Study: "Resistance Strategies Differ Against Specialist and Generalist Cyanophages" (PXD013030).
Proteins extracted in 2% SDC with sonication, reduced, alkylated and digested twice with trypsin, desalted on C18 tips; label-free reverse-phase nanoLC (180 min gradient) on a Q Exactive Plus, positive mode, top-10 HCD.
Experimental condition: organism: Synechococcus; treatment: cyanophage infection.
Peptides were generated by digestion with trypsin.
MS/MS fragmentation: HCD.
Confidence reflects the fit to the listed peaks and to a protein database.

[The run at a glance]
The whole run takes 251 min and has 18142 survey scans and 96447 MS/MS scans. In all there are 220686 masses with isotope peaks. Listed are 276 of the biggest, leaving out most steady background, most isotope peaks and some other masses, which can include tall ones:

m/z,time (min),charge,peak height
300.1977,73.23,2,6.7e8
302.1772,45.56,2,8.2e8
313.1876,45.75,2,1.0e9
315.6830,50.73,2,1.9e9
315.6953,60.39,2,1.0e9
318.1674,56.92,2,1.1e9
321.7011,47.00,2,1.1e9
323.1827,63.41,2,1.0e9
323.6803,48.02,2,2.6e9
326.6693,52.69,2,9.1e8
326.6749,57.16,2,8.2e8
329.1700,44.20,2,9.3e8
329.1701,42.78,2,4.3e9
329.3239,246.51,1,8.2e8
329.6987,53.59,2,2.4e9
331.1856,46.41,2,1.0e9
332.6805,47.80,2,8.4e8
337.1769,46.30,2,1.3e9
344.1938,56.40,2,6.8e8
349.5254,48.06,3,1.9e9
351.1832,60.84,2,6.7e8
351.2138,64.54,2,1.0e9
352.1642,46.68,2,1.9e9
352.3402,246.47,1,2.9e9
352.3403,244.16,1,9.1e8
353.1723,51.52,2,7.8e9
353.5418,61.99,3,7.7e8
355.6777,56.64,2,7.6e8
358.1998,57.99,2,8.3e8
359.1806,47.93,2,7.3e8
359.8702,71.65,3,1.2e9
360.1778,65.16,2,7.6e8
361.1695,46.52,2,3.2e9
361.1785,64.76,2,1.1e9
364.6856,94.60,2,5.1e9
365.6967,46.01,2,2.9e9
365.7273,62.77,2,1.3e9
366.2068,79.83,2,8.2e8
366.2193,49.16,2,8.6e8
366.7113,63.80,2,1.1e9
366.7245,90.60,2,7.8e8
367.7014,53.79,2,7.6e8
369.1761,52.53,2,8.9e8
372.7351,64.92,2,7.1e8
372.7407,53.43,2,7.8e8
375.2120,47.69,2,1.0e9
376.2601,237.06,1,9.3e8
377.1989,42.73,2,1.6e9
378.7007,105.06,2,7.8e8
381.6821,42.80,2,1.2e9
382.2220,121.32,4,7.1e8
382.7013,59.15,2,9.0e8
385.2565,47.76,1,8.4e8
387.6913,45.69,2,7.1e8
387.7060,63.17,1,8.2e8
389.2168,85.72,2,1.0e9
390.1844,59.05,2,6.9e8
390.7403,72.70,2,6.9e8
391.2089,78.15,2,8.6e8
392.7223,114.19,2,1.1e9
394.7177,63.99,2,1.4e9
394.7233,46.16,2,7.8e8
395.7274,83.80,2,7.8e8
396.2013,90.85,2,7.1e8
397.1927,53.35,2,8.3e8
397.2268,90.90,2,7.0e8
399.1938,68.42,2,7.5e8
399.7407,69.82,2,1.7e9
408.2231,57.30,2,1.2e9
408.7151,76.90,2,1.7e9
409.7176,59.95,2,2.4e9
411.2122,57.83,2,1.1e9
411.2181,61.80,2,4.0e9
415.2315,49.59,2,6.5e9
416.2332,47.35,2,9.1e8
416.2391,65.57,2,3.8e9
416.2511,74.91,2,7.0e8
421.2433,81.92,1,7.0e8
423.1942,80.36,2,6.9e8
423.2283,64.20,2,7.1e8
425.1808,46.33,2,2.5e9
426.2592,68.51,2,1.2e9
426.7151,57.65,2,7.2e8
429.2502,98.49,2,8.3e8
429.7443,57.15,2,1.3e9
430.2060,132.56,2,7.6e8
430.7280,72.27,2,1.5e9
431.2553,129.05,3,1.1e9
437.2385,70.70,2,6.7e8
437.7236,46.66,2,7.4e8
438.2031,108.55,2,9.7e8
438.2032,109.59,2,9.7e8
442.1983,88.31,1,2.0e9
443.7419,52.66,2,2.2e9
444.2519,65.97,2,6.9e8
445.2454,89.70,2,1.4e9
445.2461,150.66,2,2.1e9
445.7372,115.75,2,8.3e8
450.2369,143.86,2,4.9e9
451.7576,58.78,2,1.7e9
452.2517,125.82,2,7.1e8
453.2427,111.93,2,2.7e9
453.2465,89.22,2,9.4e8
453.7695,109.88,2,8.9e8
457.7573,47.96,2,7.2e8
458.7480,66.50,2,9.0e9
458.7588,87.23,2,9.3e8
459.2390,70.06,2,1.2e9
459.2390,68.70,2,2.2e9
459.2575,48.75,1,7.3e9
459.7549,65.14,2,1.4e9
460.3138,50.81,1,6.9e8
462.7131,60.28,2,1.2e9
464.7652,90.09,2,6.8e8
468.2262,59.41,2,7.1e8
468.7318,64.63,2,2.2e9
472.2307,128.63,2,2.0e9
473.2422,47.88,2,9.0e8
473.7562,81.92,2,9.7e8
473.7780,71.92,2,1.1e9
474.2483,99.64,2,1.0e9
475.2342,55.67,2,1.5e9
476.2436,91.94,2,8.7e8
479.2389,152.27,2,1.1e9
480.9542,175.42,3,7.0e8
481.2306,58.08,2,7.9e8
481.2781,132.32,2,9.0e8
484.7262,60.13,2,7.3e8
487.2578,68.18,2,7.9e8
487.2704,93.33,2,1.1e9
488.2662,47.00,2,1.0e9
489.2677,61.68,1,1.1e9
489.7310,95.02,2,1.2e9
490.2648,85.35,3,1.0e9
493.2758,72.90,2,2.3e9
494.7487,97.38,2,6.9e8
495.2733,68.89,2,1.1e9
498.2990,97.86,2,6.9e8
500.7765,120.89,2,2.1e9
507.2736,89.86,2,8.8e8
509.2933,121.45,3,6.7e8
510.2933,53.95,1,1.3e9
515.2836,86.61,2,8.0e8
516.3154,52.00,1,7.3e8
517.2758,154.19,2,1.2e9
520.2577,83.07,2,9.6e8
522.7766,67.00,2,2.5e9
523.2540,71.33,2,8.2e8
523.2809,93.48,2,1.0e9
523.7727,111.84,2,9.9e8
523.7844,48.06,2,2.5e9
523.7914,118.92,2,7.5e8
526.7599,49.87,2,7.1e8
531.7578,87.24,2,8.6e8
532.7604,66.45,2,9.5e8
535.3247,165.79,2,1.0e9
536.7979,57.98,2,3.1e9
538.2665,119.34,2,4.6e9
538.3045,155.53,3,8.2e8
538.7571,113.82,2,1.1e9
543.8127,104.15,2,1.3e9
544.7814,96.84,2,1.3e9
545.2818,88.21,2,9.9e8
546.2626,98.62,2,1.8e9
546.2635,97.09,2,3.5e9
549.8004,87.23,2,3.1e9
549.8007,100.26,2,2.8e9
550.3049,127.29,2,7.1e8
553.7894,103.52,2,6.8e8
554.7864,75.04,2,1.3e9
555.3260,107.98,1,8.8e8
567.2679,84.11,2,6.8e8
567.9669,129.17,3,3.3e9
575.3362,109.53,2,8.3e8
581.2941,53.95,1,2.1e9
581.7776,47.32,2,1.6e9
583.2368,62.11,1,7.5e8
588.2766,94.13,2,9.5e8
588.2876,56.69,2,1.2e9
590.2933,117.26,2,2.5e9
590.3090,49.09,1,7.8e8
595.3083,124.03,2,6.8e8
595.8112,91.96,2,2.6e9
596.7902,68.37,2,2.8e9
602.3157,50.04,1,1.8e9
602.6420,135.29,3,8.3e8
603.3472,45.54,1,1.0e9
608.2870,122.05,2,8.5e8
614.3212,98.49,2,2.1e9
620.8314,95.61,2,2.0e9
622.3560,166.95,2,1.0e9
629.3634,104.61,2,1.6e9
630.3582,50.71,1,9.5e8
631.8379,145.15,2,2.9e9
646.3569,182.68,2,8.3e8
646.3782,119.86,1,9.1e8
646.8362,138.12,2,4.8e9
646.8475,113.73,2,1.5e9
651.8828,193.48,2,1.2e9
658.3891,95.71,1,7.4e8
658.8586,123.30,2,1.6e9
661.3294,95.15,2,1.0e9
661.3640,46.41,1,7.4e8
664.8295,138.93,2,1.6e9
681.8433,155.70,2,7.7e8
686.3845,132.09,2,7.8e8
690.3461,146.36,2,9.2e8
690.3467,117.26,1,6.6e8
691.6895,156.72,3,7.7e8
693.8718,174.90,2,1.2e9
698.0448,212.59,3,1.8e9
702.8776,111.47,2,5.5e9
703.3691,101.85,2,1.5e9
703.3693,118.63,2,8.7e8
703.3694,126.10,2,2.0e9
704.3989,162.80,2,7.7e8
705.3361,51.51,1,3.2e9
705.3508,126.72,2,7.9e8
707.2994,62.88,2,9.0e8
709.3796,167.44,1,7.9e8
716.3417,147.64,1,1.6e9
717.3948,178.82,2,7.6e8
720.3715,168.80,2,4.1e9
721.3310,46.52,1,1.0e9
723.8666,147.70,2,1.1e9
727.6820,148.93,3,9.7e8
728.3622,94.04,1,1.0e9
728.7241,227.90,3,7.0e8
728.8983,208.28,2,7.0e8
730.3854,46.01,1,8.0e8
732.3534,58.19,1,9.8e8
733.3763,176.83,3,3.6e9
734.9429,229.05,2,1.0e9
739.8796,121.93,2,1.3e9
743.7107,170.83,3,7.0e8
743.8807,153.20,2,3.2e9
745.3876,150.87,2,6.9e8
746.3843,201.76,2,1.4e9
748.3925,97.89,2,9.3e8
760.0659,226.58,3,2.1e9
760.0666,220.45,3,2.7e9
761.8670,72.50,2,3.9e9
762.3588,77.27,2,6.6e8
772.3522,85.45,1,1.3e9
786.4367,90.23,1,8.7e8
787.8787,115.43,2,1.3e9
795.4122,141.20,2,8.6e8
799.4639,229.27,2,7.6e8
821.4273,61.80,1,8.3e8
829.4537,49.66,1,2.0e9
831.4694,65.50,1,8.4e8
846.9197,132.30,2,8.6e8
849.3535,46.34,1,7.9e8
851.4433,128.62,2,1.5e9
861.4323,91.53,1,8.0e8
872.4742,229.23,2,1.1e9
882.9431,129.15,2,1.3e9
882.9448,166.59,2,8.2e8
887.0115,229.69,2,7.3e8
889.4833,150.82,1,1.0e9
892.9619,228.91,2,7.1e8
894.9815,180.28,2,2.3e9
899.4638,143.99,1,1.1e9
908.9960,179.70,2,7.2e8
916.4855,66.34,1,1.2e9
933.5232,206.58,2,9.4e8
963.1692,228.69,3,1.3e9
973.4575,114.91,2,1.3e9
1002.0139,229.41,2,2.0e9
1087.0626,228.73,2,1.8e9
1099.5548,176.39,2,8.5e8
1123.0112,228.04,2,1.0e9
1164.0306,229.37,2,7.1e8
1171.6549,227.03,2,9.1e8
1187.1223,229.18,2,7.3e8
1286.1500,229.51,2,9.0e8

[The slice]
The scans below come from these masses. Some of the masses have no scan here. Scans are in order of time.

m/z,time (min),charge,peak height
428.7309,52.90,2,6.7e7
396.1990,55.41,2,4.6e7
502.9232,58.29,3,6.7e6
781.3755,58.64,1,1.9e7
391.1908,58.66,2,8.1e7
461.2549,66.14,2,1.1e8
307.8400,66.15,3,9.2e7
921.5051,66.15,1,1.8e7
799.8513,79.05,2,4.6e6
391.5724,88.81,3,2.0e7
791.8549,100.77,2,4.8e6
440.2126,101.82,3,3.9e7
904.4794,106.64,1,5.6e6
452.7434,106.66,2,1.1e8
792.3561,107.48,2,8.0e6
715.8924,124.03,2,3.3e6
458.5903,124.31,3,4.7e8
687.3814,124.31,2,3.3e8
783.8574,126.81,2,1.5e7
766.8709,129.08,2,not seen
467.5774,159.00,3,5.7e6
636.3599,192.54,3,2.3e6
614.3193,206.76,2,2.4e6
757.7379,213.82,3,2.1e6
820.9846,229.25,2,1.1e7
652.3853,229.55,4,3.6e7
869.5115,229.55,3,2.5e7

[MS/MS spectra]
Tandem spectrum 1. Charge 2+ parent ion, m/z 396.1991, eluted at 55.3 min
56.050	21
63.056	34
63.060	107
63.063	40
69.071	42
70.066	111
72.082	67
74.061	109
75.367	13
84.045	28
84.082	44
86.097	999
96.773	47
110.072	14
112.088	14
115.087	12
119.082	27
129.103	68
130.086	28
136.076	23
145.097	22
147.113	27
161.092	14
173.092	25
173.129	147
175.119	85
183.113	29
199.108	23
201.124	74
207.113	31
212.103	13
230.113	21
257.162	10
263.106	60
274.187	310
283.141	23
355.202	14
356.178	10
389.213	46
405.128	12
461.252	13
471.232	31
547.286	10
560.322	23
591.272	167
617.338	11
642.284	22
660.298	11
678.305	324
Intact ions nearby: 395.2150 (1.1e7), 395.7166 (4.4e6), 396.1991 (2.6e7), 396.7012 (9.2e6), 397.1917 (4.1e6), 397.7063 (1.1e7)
Annotation:
175.119 → y1 +R
274.187 → y2 +V
389.213 → y3 +D
591.272 → y5 +SD
678.305 → y6 +S
201.124 → b2 +IS
257.162 → y2-NH3
660.298 → y6-H2O
183.113 → b2-H2O
173.129 → a2
405.128 → internal-SSDD
72.082 → imm. V
86.097 → imm. L/I
112.088 → imm. R-NH3
Likeliest peptide: ISSDDVR, 0.80

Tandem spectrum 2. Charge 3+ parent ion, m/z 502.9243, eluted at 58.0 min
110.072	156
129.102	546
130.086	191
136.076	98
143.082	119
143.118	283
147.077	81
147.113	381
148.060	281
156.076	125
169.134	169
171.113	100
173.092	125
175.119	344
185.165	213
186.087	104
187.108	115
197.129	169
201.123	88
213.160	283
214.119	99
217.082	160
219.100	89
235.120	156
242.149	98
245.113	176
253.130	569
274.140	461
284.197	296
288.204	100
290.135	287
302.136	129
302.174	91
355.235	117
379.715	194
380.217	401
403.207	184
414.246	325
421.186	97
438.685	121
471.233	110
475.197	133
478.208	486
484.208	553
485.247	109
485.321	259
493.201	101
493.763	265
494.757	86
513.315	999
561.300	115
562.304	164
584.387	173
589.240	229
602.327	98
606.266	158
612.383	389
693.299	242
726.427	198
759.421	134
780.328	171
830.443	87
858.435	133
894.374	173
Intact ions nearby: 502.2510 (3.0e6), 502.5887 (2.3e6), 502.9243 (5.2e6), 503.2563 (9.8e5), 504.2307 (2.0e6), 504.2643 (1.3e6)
Annotation:
147.113 → y1 +K
421.186 → y4 +GGC[Carbamidomethyl]
478.208 → y5 +G
606.266 → y6 +Q
693.299 → y7 +S
780.328 → y8 +S
894.374 → y9 +N
414.246 → b4
513.315 → b5 +V
612.383 → b6 +V
726.427 → b7 +N
129.102 → y1-H2O
130.086 → y1-NH3
589.240 → y6-NH3
438.685 → y9-H2O²⁺
485.321 → a5
584.387 → a6
Likeliest peptide: RGSLVVNSSQGGGC[Carbamidomethyl]K isolated at M+1, 0.99

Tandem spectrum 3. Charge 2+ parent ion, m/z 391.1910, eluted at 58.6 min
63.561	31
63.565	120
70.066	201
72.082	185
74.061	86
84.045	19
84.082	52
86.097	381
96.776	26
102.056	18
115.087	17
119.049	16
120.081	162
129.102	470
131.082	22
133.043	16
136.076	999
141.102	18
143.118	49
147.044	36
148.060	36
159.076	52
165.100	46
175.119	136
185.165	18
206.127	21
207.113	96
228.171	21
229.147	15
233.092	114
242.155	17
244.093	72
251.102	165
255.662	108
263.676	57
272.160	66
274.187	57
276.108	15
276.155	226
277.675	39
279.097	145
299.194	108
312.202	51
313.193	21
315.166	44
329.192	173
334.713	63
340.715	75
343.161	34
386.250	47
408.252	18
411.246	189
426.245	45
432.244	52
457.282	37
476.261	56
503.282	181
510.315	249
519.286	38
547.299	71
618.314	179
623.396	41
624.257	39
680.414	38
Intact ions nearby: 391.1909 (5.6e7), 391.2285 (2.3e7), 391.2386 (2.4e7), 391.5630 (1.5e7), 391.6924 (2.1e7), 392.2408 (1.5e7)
Annotation:
148.060 → y1 +E
276.155 → y2 +K
432.244 → y4 +GV
503.282 → y5 +A
618.314 → y6 +D
279.097 → b2 +YD
251.102 → a2
244.093 → internal-DAG
343.161 → internal-DAGV
72.082 → imm. V
84.045 → imm. E-H2O
84.082 → imm. K-NH3
102.056 → imm. E
136.076 → imm. Y
Likeliest peptide: YDAGVKE, 0.95

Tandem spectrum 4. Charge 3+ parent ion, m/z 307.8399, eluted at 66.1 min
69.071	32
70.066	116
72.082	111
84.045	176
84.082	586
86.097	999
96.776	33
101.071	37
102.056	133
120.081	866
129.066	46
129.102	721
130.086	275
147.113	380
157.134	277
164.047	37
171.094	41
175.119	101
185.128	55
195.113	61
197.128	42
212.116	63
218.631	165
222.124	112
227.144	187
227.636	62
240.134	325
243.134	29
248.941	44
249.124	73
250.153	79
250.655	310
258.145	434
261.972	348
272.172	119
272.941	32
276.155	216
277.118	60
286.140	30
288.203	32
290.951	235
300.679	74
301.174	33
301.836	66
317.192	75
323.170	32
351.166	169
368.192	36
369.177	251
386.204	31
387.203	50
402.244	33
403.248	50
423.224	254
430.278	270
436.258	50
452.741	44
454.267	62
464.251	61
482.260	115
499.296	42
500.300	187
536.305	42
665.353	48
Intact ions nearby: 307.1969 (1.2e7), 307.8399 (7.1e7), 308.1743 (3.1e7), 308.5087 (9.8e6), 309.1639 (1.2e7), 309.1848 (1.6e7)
Annotation:
147.113 → y1 +K
276.155 → y2 +E
423.224 → y3 +F
212.116 → y3²⁺
536.305 → y4 +L
665.353 → y5 +E
386.204 → b3 +QKE
129.102 → y1-H2O
130.086 → y1-NH3
258.145 → y2-H2O
240.134 → b2-NH3
120.081 → b2-H2O²⁺
368.192 → b3-H2O
369.177 → b3-NH3
482.260 → b4-NH3
101.071 → a1
301.836 → parent-H2O³⁺
243.134 → internal-EL
249.124 → internal-FE-CO
277.118 → internal-FE
84.045 → imm. E-H2O
84.082 → imm. K-NH3
86.097 → imm. L/I
102.056 → imm. E
Likeliest peptide: QKELFEK, 0.99

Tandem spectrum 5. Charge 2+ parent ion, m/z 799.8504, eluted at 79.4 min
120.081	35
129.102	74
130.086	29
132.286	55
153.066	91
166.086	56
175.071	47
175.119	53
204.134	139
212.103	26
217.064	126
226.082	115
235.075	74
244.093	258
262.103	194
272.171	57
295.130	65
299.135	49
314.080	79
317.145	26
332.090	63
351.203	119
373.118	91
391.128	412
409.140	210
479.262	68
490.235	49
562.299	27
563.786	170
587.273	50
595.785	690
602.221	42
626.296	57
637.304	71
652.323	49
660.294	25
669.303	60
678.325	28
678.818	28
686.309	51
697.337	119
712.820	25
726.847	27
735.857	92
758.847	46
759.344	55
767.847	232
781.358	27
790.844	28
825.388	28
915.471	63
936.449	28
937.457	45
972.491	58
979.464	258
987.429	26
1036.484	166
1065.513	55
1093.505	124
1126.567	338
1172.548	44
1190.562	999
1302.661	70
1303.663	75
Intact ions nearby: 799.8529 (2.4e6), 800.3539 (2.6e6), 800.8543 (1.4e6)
Annotation:
204.134 → y2 +GK
351.203 → y3 +F
479.262 → y4 +Q
626.296 → y5 +M[Oxidation]
697.337 → y6 +A
825.388 → y7 +Q
979.464 → y9 +PG
490.235 → y9²⁺
1036.484 → y10 +G
1093.505 → y11 +G
1190.562 → y12 +P
595.785 → y12²⁺
669.303 → y13²⁺ +M[Oxidation]
712.820 → y14²⁺ +S
175.071 → b2 +SS
262.103 → b3 +S
409.140 → b4 +M[Oxidation]
129.102 → y1-H2O
130.086 → y1-NH3
562.299 → y5-CH4SO
915.471 → y9-CH4SO
972.491 → y10-CH4SO
1126.567 → y12-CH4SO
563.786 → y12-CH4SO²⁺
587.273 → y12-NH3²⁺
637.304 → y13-CH4SO²⁺
244.093 → b3-H2O
391.128 → b4-H2O
602.221 → b7-H2O
767.847 → parent-CH4SO²⁺
790.844 → parent-H2O²⁺
212.103 → internal-PGG
217.064 → internal-SM[Oxidation]-H2O
235.075 → internal-SM[Oxidation]
120.081 → imm. F
Likeliest peptide: SSSM[Oxidation]PGGPGQAM[Oxidation]QFGK, 0.99

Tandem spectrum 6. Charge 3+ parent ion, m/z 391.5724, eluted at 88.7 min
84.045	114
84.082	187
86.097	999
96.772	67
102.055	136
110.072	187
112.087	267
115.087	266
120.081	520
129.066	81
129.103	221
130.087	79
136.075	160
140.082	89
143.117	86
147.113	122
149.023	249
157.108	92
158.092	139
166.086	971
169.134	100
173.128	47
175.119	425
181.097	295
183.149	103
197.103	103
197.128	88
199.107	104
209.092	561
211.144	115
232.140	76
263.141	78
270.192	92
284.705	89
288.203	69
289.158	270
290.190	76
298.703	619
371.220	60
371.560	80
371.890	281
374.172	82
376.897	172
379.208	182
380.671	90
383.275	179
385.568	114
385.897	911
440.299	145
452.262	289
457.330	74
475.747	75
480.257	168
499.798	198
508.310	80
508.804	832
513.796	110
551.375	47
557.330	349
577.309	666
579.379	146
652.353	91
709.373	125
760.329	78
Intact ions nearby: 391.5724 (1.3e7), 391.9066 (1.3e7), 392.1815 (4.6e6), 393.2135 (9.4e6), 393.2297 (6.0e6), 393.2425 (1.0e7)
Annotation:
175.119 → y1 +R
232.140 → y2 +G
379.208 → y3 +F
480.257 → y4 +T
577.309 → y5 +P
289.158 → y5²⁺
452.262 → y8²⁺ +LGR
508.804 → y9²⁺ +I
270.192 → b2 +RI
383.275 → b3 +L
440.299 → b4 +G
298.703 → b5²⁺ +R
499.798 → b9²⁺
157.108 → y1-H2O
158.092 → y1-NH3
290.190 → b5-NH3²⁺
385.568 → parent-H2O³⁺
385.897 → parent-NH3³⁺
181.097 → internal-PT-H2O
199.107 → internal-PT
86.097 → imm. L/I
112.087 → imm. R-NH3
120.081 → imm. F
Likeliest peptide: RILGRPTFGR, 0.80; RLLGRPTFGR, 0.20
The I/L forms fit the peaks equally well.

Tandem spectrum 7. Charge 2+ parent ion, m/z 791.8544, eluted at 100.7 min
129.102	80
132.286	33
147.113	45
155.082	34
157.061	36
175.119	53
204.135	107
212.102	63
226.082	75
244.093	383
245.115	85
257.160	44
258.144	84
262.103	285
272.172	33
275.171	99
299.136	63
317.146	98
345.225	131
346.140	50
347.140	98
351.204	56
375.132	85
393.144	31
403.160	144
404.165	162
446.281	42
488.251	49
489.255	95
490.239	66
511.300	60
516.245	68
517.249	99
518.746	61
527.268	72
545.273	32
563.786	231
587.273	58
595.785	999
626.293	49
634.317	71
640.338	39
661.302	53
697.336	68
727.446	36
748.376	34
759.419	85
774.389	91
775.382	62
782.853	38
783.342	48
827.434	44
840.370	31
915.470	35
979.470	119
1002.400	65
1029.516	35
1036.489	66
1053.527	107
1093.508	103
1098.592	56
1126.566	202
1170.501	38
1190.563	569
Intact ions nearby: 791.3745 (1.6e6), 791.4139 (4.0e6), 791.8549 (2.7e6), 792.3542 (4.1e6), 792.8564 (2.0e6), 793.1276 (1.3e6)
Against scan 5, this peptide measures about 15.99 Da lighter. Shared peaks include that scan's y5, y6, y9, y9²⁺, y10, y11, y12 and y12²⁺. Shifted by that mass, divided by the ion's charge: that scan's b4 to 393.144, y13²⁺ to 661.302.
Annotation:
147.113 → y1 +K
204.135 → y2 +G
351.204 → y3 +F
626.293 → y5 +M[Oxidation]Q
697.336 → y6 +A
979.470 → y9 +PGQ
490.239 → y9²⁺
1036.489 → y10 +G
518.746 → y10²⁺
1093.508 → y11 +G
1190.563 → y12 +P
595.785 → y12²⁺
661.302 → y13²⁺ +M
262.103 → b3 +SSS
393.144 → b4 +M
129.102 → y1-H2O
915.470 → y9-CH4SO
1029.516 → y11-CH4SO
1126.566 → y12-CH4SO
563.786 → y12-CH4SO²⁺
587.273 → y12-NH3²⁺
157.061 → b2-H2O
244.093 → b3-H2O
375.132 → b4-H2O
782.853 → parent-H2O²⁺
783.342 → parent-NH3²⁺
155.082 → internal-PG
212.102 → internal-PGG
347.140 → internal-QAM[Oxidation]
Likeliest peptide: SSSMPGGPGQAM[Oxidation]QFGK, 0.99

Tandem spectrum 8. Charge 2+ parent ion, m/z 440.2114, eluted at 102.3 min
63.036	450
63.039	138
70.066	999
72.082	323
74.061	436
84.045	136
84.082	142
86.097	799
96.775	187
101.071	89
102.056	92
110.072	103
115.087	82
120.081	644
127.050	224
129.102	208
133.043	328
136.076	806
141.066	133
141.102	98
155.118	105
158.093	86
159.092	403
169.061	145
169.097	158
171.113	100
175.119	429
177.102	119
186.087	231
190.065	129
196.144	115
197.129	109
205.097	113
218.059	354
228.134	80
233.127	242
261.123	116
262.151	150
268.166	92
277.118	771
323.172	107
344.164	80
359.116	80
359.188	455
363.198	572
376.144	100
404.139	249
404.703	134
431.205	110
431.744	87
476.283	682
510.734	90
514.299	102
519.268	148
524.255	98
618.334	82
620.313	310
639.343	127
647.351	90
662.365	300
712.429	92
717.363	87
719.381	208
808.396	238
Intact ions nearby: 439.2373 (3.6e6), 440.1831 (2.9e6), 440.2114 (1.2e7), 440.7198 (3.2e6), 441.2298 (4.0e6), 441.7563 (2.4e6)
Annotation:
175.119 → y1 +R
262.151 → y2 +S
363.198 → y3 +T
476.283 → y4 +I
662.365 → y5 +W
719.381 → y6 +G
218.059 → b2 +C[Carbamidomethyl]G
404.139 → b3 +W
158.093 → y1-NH3
323.172 → y5-NH3²⁺
133.043 → a1
190.065 → a2
376.144 → a3
431.205 → parent-H2O²⁺
74.061 → imm. T
86.097 → imm. L/I
159.092 → imm. W
Likeliest peptide: C[Carbamidomethyl]GWITSR, 0.99

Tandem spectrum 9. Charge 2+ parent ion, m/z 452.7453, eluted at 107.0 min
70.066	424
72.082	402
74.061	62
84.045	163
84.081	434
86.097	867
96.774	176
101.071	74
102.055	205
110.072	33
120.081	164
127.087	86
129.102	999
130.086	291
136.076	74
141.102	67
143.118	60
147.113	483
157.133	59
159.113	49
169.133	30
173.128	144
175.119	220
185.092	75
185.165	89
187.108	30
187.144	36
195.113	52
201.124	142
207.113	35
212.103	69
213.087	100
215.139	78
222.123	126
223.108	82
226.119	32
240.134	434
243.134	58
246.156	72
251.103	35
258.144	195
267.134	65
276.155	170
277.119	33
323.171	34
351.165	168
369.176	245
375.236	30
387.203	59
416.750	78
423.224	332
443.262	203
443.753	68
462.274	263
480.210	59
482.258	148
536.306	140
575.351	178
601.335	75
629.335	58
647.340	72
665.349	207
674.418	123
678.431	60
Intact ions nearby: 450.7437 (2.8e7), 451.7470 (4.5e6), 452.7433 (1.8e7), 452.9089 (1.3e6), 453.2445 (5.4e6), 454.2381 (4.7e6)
Compared with scan 4, the neutral mass is about 17.02 Da lighter. Shared peaks include that scan's y1, y2, y3, y4 and y5. Shifted by that mass: that scan's b3 to 369.176.
Annotation:
147.113 → y1 +K
276.155 → y2 +E
423.224 → y3 +F
536.306 → y4 +L
665.349 → y5 +E
240.134 → b2 +[Gln->pyro-Glu]-QK
369.176 → b3 +E
482.258 → b4 +L
629.335 → b5 +F
129.102 → y1-H2O
130.086 → y1-NH3
258.144 → y2-H2O
647.340 → y5-H2O
222.123 → b2-H2O
223.108 → b2-NH3
351.165 → b3-H2O
84.045 → a1
601.335 → a5
215.139 → internal-EL-CO
243.134 → internal-EL
277.119 → internal-FE
84.081 → imm. K-NH3
86.097 → imm. L/I
101.071 → imm. Q
102.055 → imm. E
120.081 → imm. F
Likeliest peptide: [Gln->pyro-Glu]-QKELFEK, 0.99

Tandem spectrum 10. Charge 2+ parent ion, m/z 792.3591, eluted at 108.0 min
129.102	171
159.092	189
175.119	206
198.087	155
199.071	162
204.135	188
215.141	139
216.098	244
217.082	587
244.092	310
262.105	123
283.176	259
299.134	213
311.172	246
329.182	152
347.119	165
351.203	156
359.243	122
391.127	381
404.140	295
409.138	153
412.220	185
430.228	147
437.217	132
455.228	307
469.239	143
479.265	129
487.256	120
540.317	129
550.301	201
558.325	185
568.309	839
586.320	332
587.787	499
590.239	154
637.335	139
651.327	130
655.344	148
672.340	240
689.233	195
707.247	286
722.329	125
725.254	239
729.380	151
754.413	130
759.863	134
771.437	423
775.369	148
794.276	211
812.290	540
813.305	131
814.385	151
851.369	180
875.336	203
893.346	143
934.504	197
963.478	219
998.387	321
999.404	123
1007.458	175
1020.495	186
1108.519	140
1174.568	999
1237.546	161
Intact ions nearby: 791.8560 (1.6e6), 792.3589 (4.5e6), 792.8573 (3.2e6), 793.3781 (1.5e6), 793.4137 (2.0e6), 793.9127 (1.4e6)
Annotation:
204.135 → y2 +GK
351.203 → y3 +F
479.265 → y4 +Q
963.478 → y9
1020.495 → y10 +G
1174.568 → y12 +PG
587.787 → y12²⁺
262.105 → b3 +SSS
409.138 → b4 +M[Oxidation]
129.102 → y1-H2O
244.092 → b3-H2O
391.127 → b4-H2O
Likeliest peptide: SSSM[Oxidation]PGGPGQAMQFGK isolated at M+1, 0.90

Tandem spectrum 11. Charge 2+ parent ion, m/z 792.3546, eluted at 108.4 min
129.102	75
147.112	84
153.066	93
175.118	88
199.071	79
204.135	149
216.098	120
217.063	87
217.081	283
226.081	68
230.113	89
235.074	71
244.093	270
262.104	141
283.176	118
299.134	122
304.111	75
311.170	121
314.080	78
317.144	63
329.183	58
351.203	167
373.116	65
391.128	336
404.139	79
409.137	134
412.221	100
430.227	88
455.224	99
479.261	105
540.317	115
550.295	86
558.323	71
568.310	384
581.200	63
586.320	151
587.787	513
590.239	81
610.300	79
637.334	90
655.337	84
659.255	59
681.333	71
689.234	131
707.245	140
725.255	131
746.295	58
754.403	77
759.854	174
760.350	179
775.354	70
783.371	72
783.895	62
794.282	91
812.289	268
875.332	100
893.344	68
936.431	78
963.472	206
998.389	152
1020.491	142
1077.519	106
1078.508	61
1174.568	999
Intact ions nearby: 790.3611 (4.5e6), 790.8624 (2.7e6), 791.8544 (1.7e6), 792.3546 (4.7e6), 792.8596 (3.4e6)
Annotation:
147.112 → y1 +K
204.135 → y2 +G
351.203 → y3 +F
479.261 → y4 +Q
610.300 → y5 +M
681.333 → y6 +A
963.472 → y9 +PGQ
1020.491 → y10 +G
1077.519 → y11 +G
1174.568 → y12 +P
587.787 → y12²⁺
262.104 → b3 +SSS
409.137 → b4 +M[Oxidation]
129.102 → y1-H2O
244.093 → b3-H2O
391.128 → b4-H2O
759.854 → parent-CH4SO²⁺
217.063 → internal-SM[Oxidation]-H2O
235.074 → internal-SM[Oxidation]
760.350 → parent-CH4SO²⁺ isotope
Likeliest peptide: SSSM[Oxidation]PGGPGQAMQFGK isolated at M+1, 0.99

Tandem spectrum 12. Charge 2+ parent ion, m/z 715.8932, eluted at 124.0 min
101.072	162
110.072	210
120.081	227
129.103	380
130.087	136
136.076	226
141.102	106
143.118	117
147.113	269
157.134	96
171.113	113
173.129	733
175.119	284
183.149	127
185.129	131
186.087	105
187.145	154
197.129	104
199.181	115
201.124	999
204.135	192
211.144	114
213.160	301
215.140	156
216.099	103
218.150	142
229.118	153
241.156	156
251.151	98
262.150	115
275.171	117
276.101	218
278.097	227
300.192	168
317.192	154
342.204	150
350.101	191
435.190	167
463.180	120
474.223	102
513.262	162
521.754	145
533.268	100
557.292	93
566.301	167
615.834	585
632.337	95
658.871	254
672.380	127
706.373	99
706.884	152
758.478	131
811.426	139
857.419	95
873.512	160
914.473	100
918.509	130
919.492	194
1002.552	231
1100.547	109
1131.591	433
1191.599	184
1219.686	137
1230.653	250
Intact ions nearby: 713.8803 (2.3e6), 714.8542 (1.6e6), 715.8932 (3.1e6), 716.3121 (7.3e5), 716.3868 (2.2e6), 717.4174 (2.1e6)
Annotation:
147.113 → y1 +K
218.150 → y2 +A
758.478 → y6
873.512 → y7 +D
1002.552 → y8 +E
1131.591 → y9 +E
566.301 → y9²⁺
1230.653 → y10 +V
615.834 → y10²⁺
672.380 → y11²⁺ +L
201.124 → b2 +SL
300.192 → b3 +V
1100.547 → b9
129.103 → y1-H2O
130.087 → y1-NH3
557.292 → y9-H2O²⁺
173.129 → a2
706.884 → parent-H2O²⁺
157.134 → internal-LA-CO
185.129 → internal-LA
213.160 → internal-LV
229.118 → internal-VE
342.204 → internal-LVE
Likeliest peptide: SLVEEDKLE[Carbamidomethyl]LAK, 0.45; SLVEEDK[Carbamidomethyl]LELAK, 0.30
The fragments leave the site open.

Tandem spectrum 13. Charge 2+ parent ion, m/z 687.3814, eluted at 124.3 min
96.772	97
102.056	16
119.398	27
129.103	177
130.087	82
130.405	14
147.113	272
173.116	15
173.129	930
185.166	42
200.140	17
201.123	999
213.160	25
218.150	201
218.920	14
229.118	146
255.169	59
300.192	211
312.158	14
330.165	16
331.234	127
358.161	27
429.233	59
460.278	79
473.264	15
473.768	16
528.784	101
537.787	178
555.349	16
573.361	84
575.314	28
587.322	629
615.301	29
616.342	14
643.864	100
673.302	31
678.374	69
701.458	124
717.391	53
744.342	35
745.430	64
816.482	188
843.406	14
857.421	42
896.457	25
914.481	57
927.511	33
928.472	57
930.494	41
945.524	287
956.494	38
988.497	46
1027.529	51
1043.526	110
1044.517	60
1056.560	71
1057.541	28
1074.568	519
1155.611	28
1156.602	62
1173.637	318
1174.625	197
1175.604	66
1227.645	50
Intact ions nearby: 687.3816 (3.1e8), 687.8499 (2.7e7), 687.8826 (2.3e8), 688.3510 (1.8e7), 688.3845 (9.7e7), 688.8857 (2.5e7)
Annotation:
147.113 → y1 +K
218.150 → y2 +A
331.234 → y3 +L
460.278 → y4 +E
573.361 → y5 +L
701.458 → y6 +K
816.482 → y7 +D
945.524 → y8 +E
473.264 → y8²⁺
1074.568 → y9 +E
537.787 → y9²⁺
1173.637 → y10 +V
587.322 → y10²⁺
643.864 → y11²⁺ +L
201.123 → b2 +SL
300.192 → b3 +V
429.233 → b4 +E
673.302 → b6 +ED
914.481 → b8 +KL
1043.526 → b9 +E
1156.602 → b10 +L
1227.645 → b11 +A
129.103 → y1-H2O
130.087 → y1-NH3
200.140 → y2-H2O
555.349 → y5-H2O
927.511 → y8-H2O
1056.560 → y9-H2O
1057.541 → y9-NH3
528.784 → y9-H2O²⁺
173.129 → a2
678.374 → parent-H2O²⁺
185.166 → internal-LV-CO
213.160 → internal-LV
229.118 → internal-VE
358.161 → internal-VEE
102.056 → imm. E
473.768 → y8²⁺ isotope
Likeliest peptide: SLVEEDKLELAK, 0.99

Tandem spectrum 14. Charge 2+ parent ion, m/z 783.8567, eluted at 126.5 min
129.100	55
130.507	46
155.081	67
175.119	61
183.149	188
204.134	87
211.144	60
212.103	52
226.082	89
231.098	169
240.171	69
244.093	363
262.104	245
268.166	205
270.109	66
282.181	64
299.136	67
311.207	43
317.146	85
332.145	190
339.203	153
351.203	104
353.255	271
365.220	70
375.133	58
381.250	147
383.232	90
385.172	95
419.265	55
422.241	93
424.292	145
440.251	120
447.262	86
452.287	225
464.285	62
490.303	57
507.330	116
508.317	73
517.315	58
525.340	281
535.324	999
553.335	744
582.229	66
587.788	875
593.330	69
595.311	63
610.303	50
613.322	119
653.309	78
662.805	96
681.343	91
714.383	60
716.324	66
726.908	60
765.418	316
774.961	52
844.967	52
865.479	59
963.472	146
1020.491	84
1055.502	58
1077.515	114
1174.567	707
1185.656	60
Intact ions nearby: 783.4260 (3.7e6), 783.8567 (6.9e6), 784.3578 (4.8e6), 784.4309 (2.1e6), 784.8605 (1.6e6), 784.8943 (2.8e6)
Relative to scan 7, this peptide measures about 16.00 Da lighter. Shared peaks include scan 7's b3, y2 and y3. Shifted by that mass: that scan's y5 to 610.303, y6 to 681.343, y9 to 963.472, y10 to 1020.491, y11 to 1077.515.
Annotation:
204.134 → y2 +GK
351.203 → y3 +F
610.303 → y5 +MQ
681.343 → y6 +A
963.472 → y9 +PGQ
1020.491 → y10 +G
1077.515 → y11 +G
1174.567 → y12 +P
587.788 → y12²⁺
653.309 → y13²⁺ +M
262.104 → b3 +SSS
244.093 → b3-H2O
375.133 → b4-H2O
212.103 → internal-PGG
Likeliest peptide: SSSMPGGPGQAMQFGK, 0.99

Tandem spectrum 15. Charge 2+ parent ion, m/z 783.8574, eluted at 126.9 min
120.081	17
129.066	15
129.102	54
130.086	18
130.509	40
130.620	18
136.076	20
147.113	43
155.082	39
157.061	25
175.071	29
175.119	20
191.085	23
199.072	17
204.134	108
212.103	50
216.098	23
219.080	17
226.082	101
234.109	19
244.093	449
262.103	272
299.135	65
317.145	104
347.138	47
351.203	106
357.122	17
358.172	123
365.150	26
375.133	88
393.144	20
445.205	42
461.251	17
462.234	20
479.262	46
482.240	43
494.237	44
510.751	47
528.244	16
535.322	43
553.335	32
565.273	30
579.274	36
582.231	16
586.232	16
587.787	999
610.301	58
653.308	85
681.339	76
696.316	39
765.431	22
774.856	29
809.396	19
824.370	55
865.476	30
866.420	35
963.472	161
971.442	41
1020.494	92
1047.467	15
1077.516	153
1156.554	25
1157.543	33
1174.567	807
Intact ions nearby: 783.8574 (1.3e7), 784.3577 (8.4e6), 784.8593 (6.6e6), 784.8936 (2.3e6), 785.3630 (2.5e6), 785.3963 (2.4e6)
Same precursor as scan 14 and at about the same time. Recurring here: that scan's y5, y6, y9, y10, y11, y12, y12²⁺ and y13²⁺.
Annotation:
147.113 → y1 +K
204.134 → y2 +G
351.203 → y3 +F
479.262 → y4 +Q
610.301 → y5 +M
681.339 → y6 +A
809.396 → y7 +Q
866.420 → y8 +G
963.472 → y9 +P
482.240 → y9²⁺
1020.494 → y10 +G
510.751 → y10²⁺
1077.516 → y11 +G
1174.567 → y12 +P
587.787 → y12²⁺
653.308 → y13²⁺ +M
175.071 → b2 +SS
262.103 → b3 +S
393.144 → b4 +M
129.102 → y1-H2O
130.086 → y1-NH3
461.251 → y4-H2O
462.234 → y4-NH3
1157.543 → y12-NH3
579.274 → y12-NH3²⁺
157.061 → b2-H2O
244.093 → b3-H2O
375.133 → b4-H2O
586.232 → b7-H2O
234.109 → a3
365.150 → a4
774.856 → parent-H2O²⁺
155.082 → internal-PG
191.085 → internal-SM-CO
212.103 → internal-PGG
219.080 → internal-SM
494.237 → internal-PGGPGQ
120.081 → imm. F
Likeliest peptide: SSSMPGGPGQAMQFGK, 0.99

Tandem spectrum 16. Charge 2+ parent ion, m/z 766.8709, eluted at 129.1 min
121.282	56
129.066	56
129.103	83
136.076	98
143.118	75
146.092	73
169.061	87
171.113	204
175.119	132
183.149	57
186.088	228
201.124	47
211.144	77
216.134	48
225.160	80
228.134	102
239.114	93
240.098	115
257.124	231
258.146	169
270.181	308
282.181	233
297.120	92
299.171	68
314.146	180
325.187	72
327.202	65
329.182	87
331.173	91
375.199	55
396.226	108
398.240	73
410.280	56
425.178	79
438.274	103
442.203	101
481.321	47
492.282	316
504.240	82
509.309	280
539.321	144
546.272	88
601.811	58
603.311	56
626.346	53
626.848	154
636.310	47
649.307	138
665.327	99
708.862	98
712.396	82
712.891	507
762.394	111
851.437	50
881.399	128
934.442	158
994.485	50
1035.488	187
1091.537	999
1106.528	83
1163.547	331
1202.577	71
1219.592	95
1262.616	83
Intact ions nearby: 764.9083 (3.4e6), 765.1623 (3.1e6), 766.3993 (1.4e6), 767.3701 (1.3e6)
Annotation:
175.119 → y1 +R
375.199 → y3 +AE
504.240 → y4 +E
603.311 → y5 +V
881.399 → y7 +DY
994.485 → y8 +I
1091.537 → y9 +P
546.272 → y9²⁺
1219.592 → y10 +Q
186.088 → b2 +GQ
314.146 → b3 +Q
442.203 → b4 +Q
1202.577 → y10-NH3
665.327 → y11-H2O²⁺
169.061 → b2-NH3
297.120 → b3-NH3
425.178 → b4-NH3
136.076 → imm. Y
Likeliest peptide: GQQQPIDYVEAER, 0.99
Likely interfering peptide: VAVVGATGDIGSAVC[Carbamidomethyl]R/2 at m/z 766.40, with b2 171.113, b3 270.181, y6 649.307, y7 762.394, y9 934.442, y10 1035.488, y11 1106.528, y12 1163.547, y13 1262.616

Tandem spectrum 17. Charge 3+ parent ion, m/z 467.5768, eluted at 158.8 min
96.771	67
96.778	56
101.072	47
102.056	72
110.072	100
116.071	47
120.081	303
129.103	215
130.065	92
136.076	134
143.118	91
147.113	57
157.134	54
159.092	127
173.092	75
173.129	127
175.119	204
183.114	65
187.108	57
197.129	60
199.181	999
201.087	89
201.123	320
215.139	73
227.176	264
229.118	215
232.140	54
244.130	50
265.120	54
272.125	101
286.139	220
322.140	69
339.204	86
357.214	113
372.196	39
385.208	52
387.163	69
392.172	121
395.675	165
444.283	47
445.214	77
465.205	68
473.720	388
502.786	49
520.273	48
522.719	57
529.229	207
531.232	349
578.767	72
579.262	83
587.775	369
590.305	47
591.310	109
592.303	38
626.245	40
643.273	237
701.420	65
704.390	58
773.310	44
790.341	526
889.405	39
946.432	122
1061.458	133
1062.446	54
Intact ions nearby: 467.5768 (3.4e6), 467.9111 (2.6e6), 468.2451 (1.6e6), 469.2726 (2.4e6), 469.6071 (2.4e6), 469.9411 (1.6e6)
Annotation:
175.119 → y1 +R
232.140 → y2 +G
392.172 → y3 +C[Carbamidomethyl]
529.229 → y4 +H
265.120 → y4²⁺
643.273 → y5 +N
322.140 → y5²⁺
790.341 → y6 +F
395.675 → y6²⁺
889.405 → y7 +V
445.214 → y7²⁺
946.432 → y8 +G
473.720 → y8²⁺
1061.458 → y9 +D
531.232 → y9²⁺
587.775 → y10²⁺ +L
227.176 → b2 +II
626.245 → y5-NH3
773.310 → y6-NH3
387.163 → y6-NH3²⁺
465.205 → y8-NH3²⁺
522.719 → y9-NH3²⁺
578.767 → y10-H2O²⁺
579.262 → y10-NH3²⁺
199.181 → a2
201.123 → internal-LD-CO
229.118 → internal-LD
272.125 → internal-DGV
286.139 → internal-LDG
385.208 → internal-LDGV
110.072 → imm. H
120.081 → imm. F
Likeliest peptide: IILDGVFNHC[Carbamidomethyl]GR, 0.99

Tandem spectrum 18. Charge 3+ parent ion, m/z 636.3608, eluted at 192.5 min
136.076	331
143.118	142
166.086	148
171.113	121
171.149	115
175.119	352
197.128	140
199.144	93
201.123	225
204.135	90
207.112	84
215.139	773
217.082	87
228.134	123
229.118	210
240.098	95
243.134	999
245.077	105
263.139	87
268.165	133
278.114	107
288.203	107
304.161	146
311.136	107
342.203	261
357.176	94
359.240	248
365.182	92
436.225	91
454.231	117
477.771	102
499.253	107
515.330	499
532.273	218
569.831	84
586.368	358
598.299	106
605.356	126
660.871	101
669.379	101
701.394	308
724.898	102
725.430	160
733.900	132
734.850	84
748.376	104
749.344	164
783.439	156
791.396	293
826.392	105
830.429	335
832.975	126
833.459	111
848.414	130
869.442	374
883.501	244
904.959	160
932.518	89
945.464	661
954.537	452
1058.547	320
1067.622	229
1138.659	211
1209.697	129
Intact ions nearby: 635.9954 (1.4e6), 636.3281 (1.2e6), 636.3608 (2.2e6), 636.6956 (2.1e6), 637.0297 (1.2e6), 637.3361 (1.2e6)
Annotation:
204.135 → y2 +GK
725.430 → y7
883.501 → y9 +SA
954.537 → y10 +A
477.771 → y10²⁺
1067.622 → y11 +I
1138.659 → y12 +A
569.831 → y12²⁺
1209.697 → y13 +A
605.356 → y13²⁺
669.379 → y14²⁺ +Q
733.900 → y15²⁺ +E
783.439 → y16²⁺ +V
832.975 → y17²⁺ +V
243.134 → b2 +LE
342.203 → b3 +V
660.871 → y14-NH3²⁺
724.898 → y15-H2O²⁺
215.139 → a2
228.134 → internal-GLG
357.176 → internal-VEQ
Likeliest peptide: LEVVEQAAIASAHLTGLGK, 0.99

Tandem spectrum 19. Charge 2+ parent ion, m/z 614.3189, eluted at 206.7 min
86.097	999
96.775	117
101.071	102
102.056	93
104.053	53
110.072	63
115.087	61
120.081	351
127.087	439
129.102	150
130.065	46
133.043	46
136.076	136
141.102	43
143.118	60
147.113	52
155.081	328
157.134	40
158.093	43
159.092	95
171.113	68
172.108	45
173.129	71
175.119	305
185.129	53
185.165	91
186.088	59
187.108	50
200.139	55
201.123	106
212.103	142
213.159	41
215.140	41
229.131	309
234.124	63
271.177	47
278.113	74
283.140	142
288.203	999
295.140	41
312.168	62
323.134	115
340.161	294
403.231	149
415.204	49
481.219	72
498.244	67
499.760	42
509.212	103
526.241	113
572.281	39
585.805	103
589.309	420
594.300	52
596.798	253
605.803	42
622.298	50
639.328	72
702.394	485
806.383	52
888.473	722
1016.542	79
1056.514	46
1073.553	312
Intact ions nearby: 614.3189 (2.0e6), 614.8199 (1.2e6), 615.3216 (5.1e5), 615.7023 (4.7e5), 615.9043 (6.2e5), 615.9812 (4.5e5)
Annotation: nothing assigned
Likeliest peptide: none found

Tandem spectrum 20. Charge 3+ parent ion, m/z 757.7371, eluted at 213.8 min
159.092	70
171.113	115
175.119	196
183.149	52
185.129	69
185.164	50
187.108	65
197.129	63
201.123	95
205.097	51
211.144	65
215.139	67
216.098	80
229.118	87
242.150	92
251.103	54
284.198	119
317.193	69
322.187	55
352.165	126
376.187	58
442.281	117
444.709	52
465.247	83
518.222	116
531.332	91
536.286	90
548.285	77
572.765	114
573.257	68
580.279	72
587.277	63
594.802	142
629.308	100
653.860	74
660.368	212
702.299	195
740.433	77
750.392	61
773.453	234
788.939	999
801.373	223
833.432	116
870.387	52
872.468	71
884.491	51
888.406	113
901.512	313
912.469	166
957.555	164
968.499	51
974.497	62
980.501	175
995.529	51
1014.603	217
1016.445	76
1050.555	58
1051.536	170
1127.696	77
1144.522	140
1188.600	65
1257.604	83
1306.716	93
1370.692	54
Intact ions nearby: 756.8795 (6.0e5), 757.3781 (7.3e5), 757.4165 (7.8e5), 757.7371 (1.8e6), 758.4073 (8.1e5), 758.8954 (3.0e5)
Annotation:
175.119 → y1 +R
317.193 → y3 +AA
660.368 → y6 +ETL
773.453 → y7 +L
901.512 → y8 +Q
1014.603 → y9 +L
587.277 → b5
702.299 → b6 +D
801.373 → b7 +V
888.406 → b8 +S
444.709 → b8²⁺
1144.522 → b10 +QQ
572.765 → b10²⁺
1257.604 → b11 +L
629.308 → b11²⁺
1370.692 → b12 +L
884.491 → y8-NH3
912.469 → b16-H2O²⁺
Likeliest peptide: RDSEVDVSQQLLQLETLAAR, 0.99

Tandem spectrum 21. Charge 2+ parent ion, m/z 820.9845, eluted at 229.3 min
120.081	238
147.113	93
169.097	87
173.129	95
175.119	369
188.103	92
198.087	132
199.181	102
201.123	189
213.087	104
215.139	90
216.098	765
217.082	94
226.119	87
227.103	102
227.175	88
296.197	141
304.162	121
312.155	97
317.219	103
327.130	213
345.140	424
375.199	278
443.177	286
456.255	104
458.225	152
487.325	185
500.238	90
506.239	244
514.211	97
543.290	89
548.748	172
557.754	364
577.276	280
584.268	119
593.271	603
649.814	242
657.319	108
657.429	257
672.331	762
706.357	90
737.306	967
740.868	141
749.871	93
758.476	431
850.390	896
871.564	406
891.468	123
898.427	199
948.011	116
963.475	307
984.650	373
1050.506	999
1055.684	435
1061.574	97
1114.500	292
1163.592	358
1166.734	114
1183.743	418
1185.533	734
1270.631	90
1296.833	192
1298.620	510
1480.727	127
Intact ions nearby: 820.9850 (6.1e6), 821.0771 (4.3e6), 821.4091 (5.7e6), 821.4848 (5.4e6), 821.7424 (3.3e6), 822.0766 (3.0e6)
Annotation:
147.113 → y1 +K
317.219 → y3 +GI
487.325 → y5 +GL
657.429 → y7 +GL
758.476 → y8 +T
871.564 → y9 +I
984.650 → y10 +L
1055.684 → y11 +A
1183.743 → y12 +Q
1296.833 → y13 +I
216.098 → b2 +NT
345.140 → b3 +E
458.225 → b4 +I
657.319 → b6 +QA
198.087 → b2-H2O
327.130 → b3-H2O
188.103 → a2
Likeliest peptide: NTEIQALITGLGLGIK, 0.99

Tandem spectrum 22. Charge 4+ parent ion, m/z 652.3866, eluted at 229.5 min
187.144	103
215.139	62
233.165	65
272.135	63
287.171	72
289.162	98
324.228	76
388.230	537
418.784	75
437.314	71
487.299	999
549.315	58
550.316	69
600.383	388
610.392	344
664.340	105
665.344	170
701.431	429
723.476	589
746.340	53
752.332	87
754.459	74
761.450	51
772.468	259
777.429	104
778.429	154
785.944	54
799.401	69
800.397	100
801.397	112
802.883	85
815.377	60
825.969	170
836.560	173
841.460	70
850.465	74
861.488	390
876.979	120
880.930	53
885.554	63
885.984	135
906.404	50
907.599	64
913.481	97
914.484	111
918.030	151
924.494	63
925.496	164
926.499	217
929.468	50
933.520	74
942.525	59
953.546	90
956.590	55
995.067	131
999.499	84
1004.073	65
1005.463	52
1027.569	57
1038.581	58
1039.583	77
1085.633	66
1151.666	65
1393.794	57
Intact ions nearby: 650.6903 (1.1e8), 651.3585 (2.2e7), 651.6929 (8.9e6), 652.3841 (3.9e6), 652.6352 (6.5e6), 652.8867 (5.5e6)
Annotation:
289.162 → y2 +NR
388.230 → y3 +V
487.299 → y4 +V
600.383 → y5 +L
701.431 → y6 +T
772.468 → y7 +A
885.554 → y8 +L
956.590 → y9 +A
1085.633 → y10 +E
785.944 → y14²⁺
850.465 → y15²⁺ +E
885.984 → y16²⁺ +A
942.525 → y17²⁺ +I
287.171 → b3 +TGK
610.392 → b6 +PLL
723.476 → b7 +I
836.560 → b8 +I
418.784 → b8²⁺
907.599 → b9 +A
1151.666 → b11 +ED
1393.794 → b13 +IE
761.450 → b14²⁺ +K
825.969 → b15²⁺ +E
861.488 → b16²⁺ +A
918.030 → b17²⁺ +L
953.546 → b18²⁺ +A
1004.073 → b19²⁺ +T
272.135 → y2-NH3
754.459 → y7-H2O
777.429 → y14-NH3²⁺
841.460 → y15-H2O²⁺
876.979 → y16-H2O²⁺
933.520 → y17-H2O²⁺
995.067 → b19-H2O²⁺
187.144 → internal-TL-CO
215.139 → internal-TL
324.228 → internal-PLL
437.314 → internal-PLLI
Likeliest peptide: TGKPLLIIAEDIEKEALATLVVNR, 0.99

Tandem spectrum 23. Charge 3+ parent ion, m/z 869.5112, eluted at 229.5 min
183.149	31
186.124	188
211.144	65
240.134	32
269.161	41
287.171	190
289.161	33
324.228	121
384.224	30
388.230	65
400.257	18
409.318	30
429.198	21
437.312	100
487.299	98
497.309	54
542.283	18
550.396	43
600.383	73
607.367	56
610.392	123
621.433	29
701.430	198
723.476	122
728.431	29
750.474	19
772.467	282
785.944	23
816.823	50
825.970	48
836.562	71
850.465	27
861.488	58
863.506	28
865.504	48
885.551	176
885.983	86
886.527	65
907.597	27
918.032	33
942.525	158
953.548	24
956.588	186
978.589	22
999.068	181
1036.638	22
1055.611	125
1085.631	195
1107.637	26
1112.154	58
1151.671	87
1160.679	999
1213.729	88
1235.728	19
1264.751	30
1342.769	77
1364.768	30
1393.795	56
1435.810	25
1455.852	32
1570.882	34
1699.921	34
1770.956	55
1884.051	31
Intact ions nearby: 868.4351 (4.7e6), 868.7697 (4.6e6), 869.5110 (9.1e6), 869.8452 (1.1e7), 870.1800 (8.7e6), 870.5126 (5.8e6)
Same neutral mass as scan 22, in a different charge state and at about the same time. Recurring here: that scan's y7, y8, y9, y10, y14²⁺, y15²⁺, y16²⁺ and y17²⁺.
Annotation:
289.161 → y2 +NR
388.230 → y3 +V
487.299 → y4 +V
600.383 → y5 +L
701.430 → y6 +T
772.467 → y7 +A
885.551 → y8 +L
956.588 → y9 +A
1085.631 → y10 +E
1213.729 → y11 +K
607.367 → y11²⁺
1342.769 → y12 +E
1455.852 → y13 +I
728.431 → y13²⁺
1570.882 → y14 +D
785.944 → y14²⁺
1699.921 → y15 +E
850.465 → y15²⁺
1770.956 → y16 +A
885.983 → y16²⁺
1884.051 → y17 +I
942.525 → y17²⁺
999.068 → y18²⁺ +I
1055.611 → y19²⁺ +L
1112.154 → y20²⁺ +L
1160.679 → y21²⁺ +P
816.823 → y22³⁺ +K
287.171 → b3 +TGK
384.224 → b4 +P
497.309 → b5 +L
610.392 → b6 +L
723.476 → b7 +I
836.562 → b8 +I
907.597 → b9 +A
1036.638 → b10 +E
1151.671 → b11 +D
1264.751 → b12 +I
1393.795 → b13 +E
825.970 → b15²⁺ +KE
861.488 → b16²⁺ +A
918.032 → b17²⁺ +L
953.548 → b18²⁺ +A
269.161 → b3-H2O
863.506 → parent-H2O³⁺
183.149 → internal-PL-CO
186.124 → internal-GK
211.144 → internal-PL
324.228 → internal-PLL
429.198 → internal-IAED
437.312 → internal-PLLI
550.396 → internal-PLLII
621.433 → internal-PLLIIA
Likeliest peptide: TGKPLLIIAEDIEKEALATLVVNR, 0.99

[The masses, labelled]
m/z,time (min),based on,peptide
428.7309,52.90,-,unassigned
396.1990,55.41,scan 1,ISSDDVR (uncertain)
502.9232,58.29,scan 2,RGSLVVNSSQGGGC[Carbamidomethyl]K isolated at M+1
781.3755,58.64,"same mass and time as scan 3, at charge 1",YDAGVKE
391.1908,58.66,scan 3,YDAGVKE
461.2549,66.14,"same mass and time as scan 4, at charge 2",QKELFEK
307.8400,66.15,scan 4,QKELFEK
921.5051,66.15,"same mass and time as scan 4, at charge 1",QKELFEK
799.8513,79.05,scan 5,SSSM[Oxidation]PGGPGQAM[Oxidation]QFGK
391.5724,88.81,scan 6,RILGRPTFGR (I or L uncertain)
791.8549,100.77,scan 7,SSSMPGGPGQAM[Oxidation]QFGK
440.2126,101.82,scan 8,C[Carbamidomethyl]GWITSR
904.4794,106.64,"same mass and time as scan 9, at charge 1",[Gln->pyro-Glu]-QKELFEK
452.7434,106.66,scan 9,[Gln->pyro-Glu]-QKELFEK
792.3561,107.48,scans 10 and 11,SSSM[Oxidation]PGGPGQAMQFGK isolated at M+1
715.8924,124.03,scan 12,SLVEEDKLE[Carbamidomethyl]LAK (only a guess)
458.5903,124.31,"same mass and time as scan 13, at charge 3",SLVEEDKLELAK
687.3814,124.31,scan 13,SLVEEDKLELAK
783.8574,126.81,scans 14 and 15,SSSMPGGPGQAMQFGK
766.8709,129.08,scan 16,GQQQPIDYVEAER
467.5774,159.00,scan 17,IILDGVFNHC[Carbamidomethyl]GR
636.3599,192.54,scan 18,LEVVEQAAIASAHLTGLGK
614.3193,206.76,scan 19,unassigned
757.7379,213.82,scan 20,RDSEVDVSQQLLQLETLAAR
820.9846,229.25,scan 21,NTEIQALITGLGLGIK
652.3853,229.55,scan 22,TGKPLLIIAEDIEKEALATLVVNR
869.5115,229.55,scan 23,TGKPLLIIAEDIEKEALATLVVNR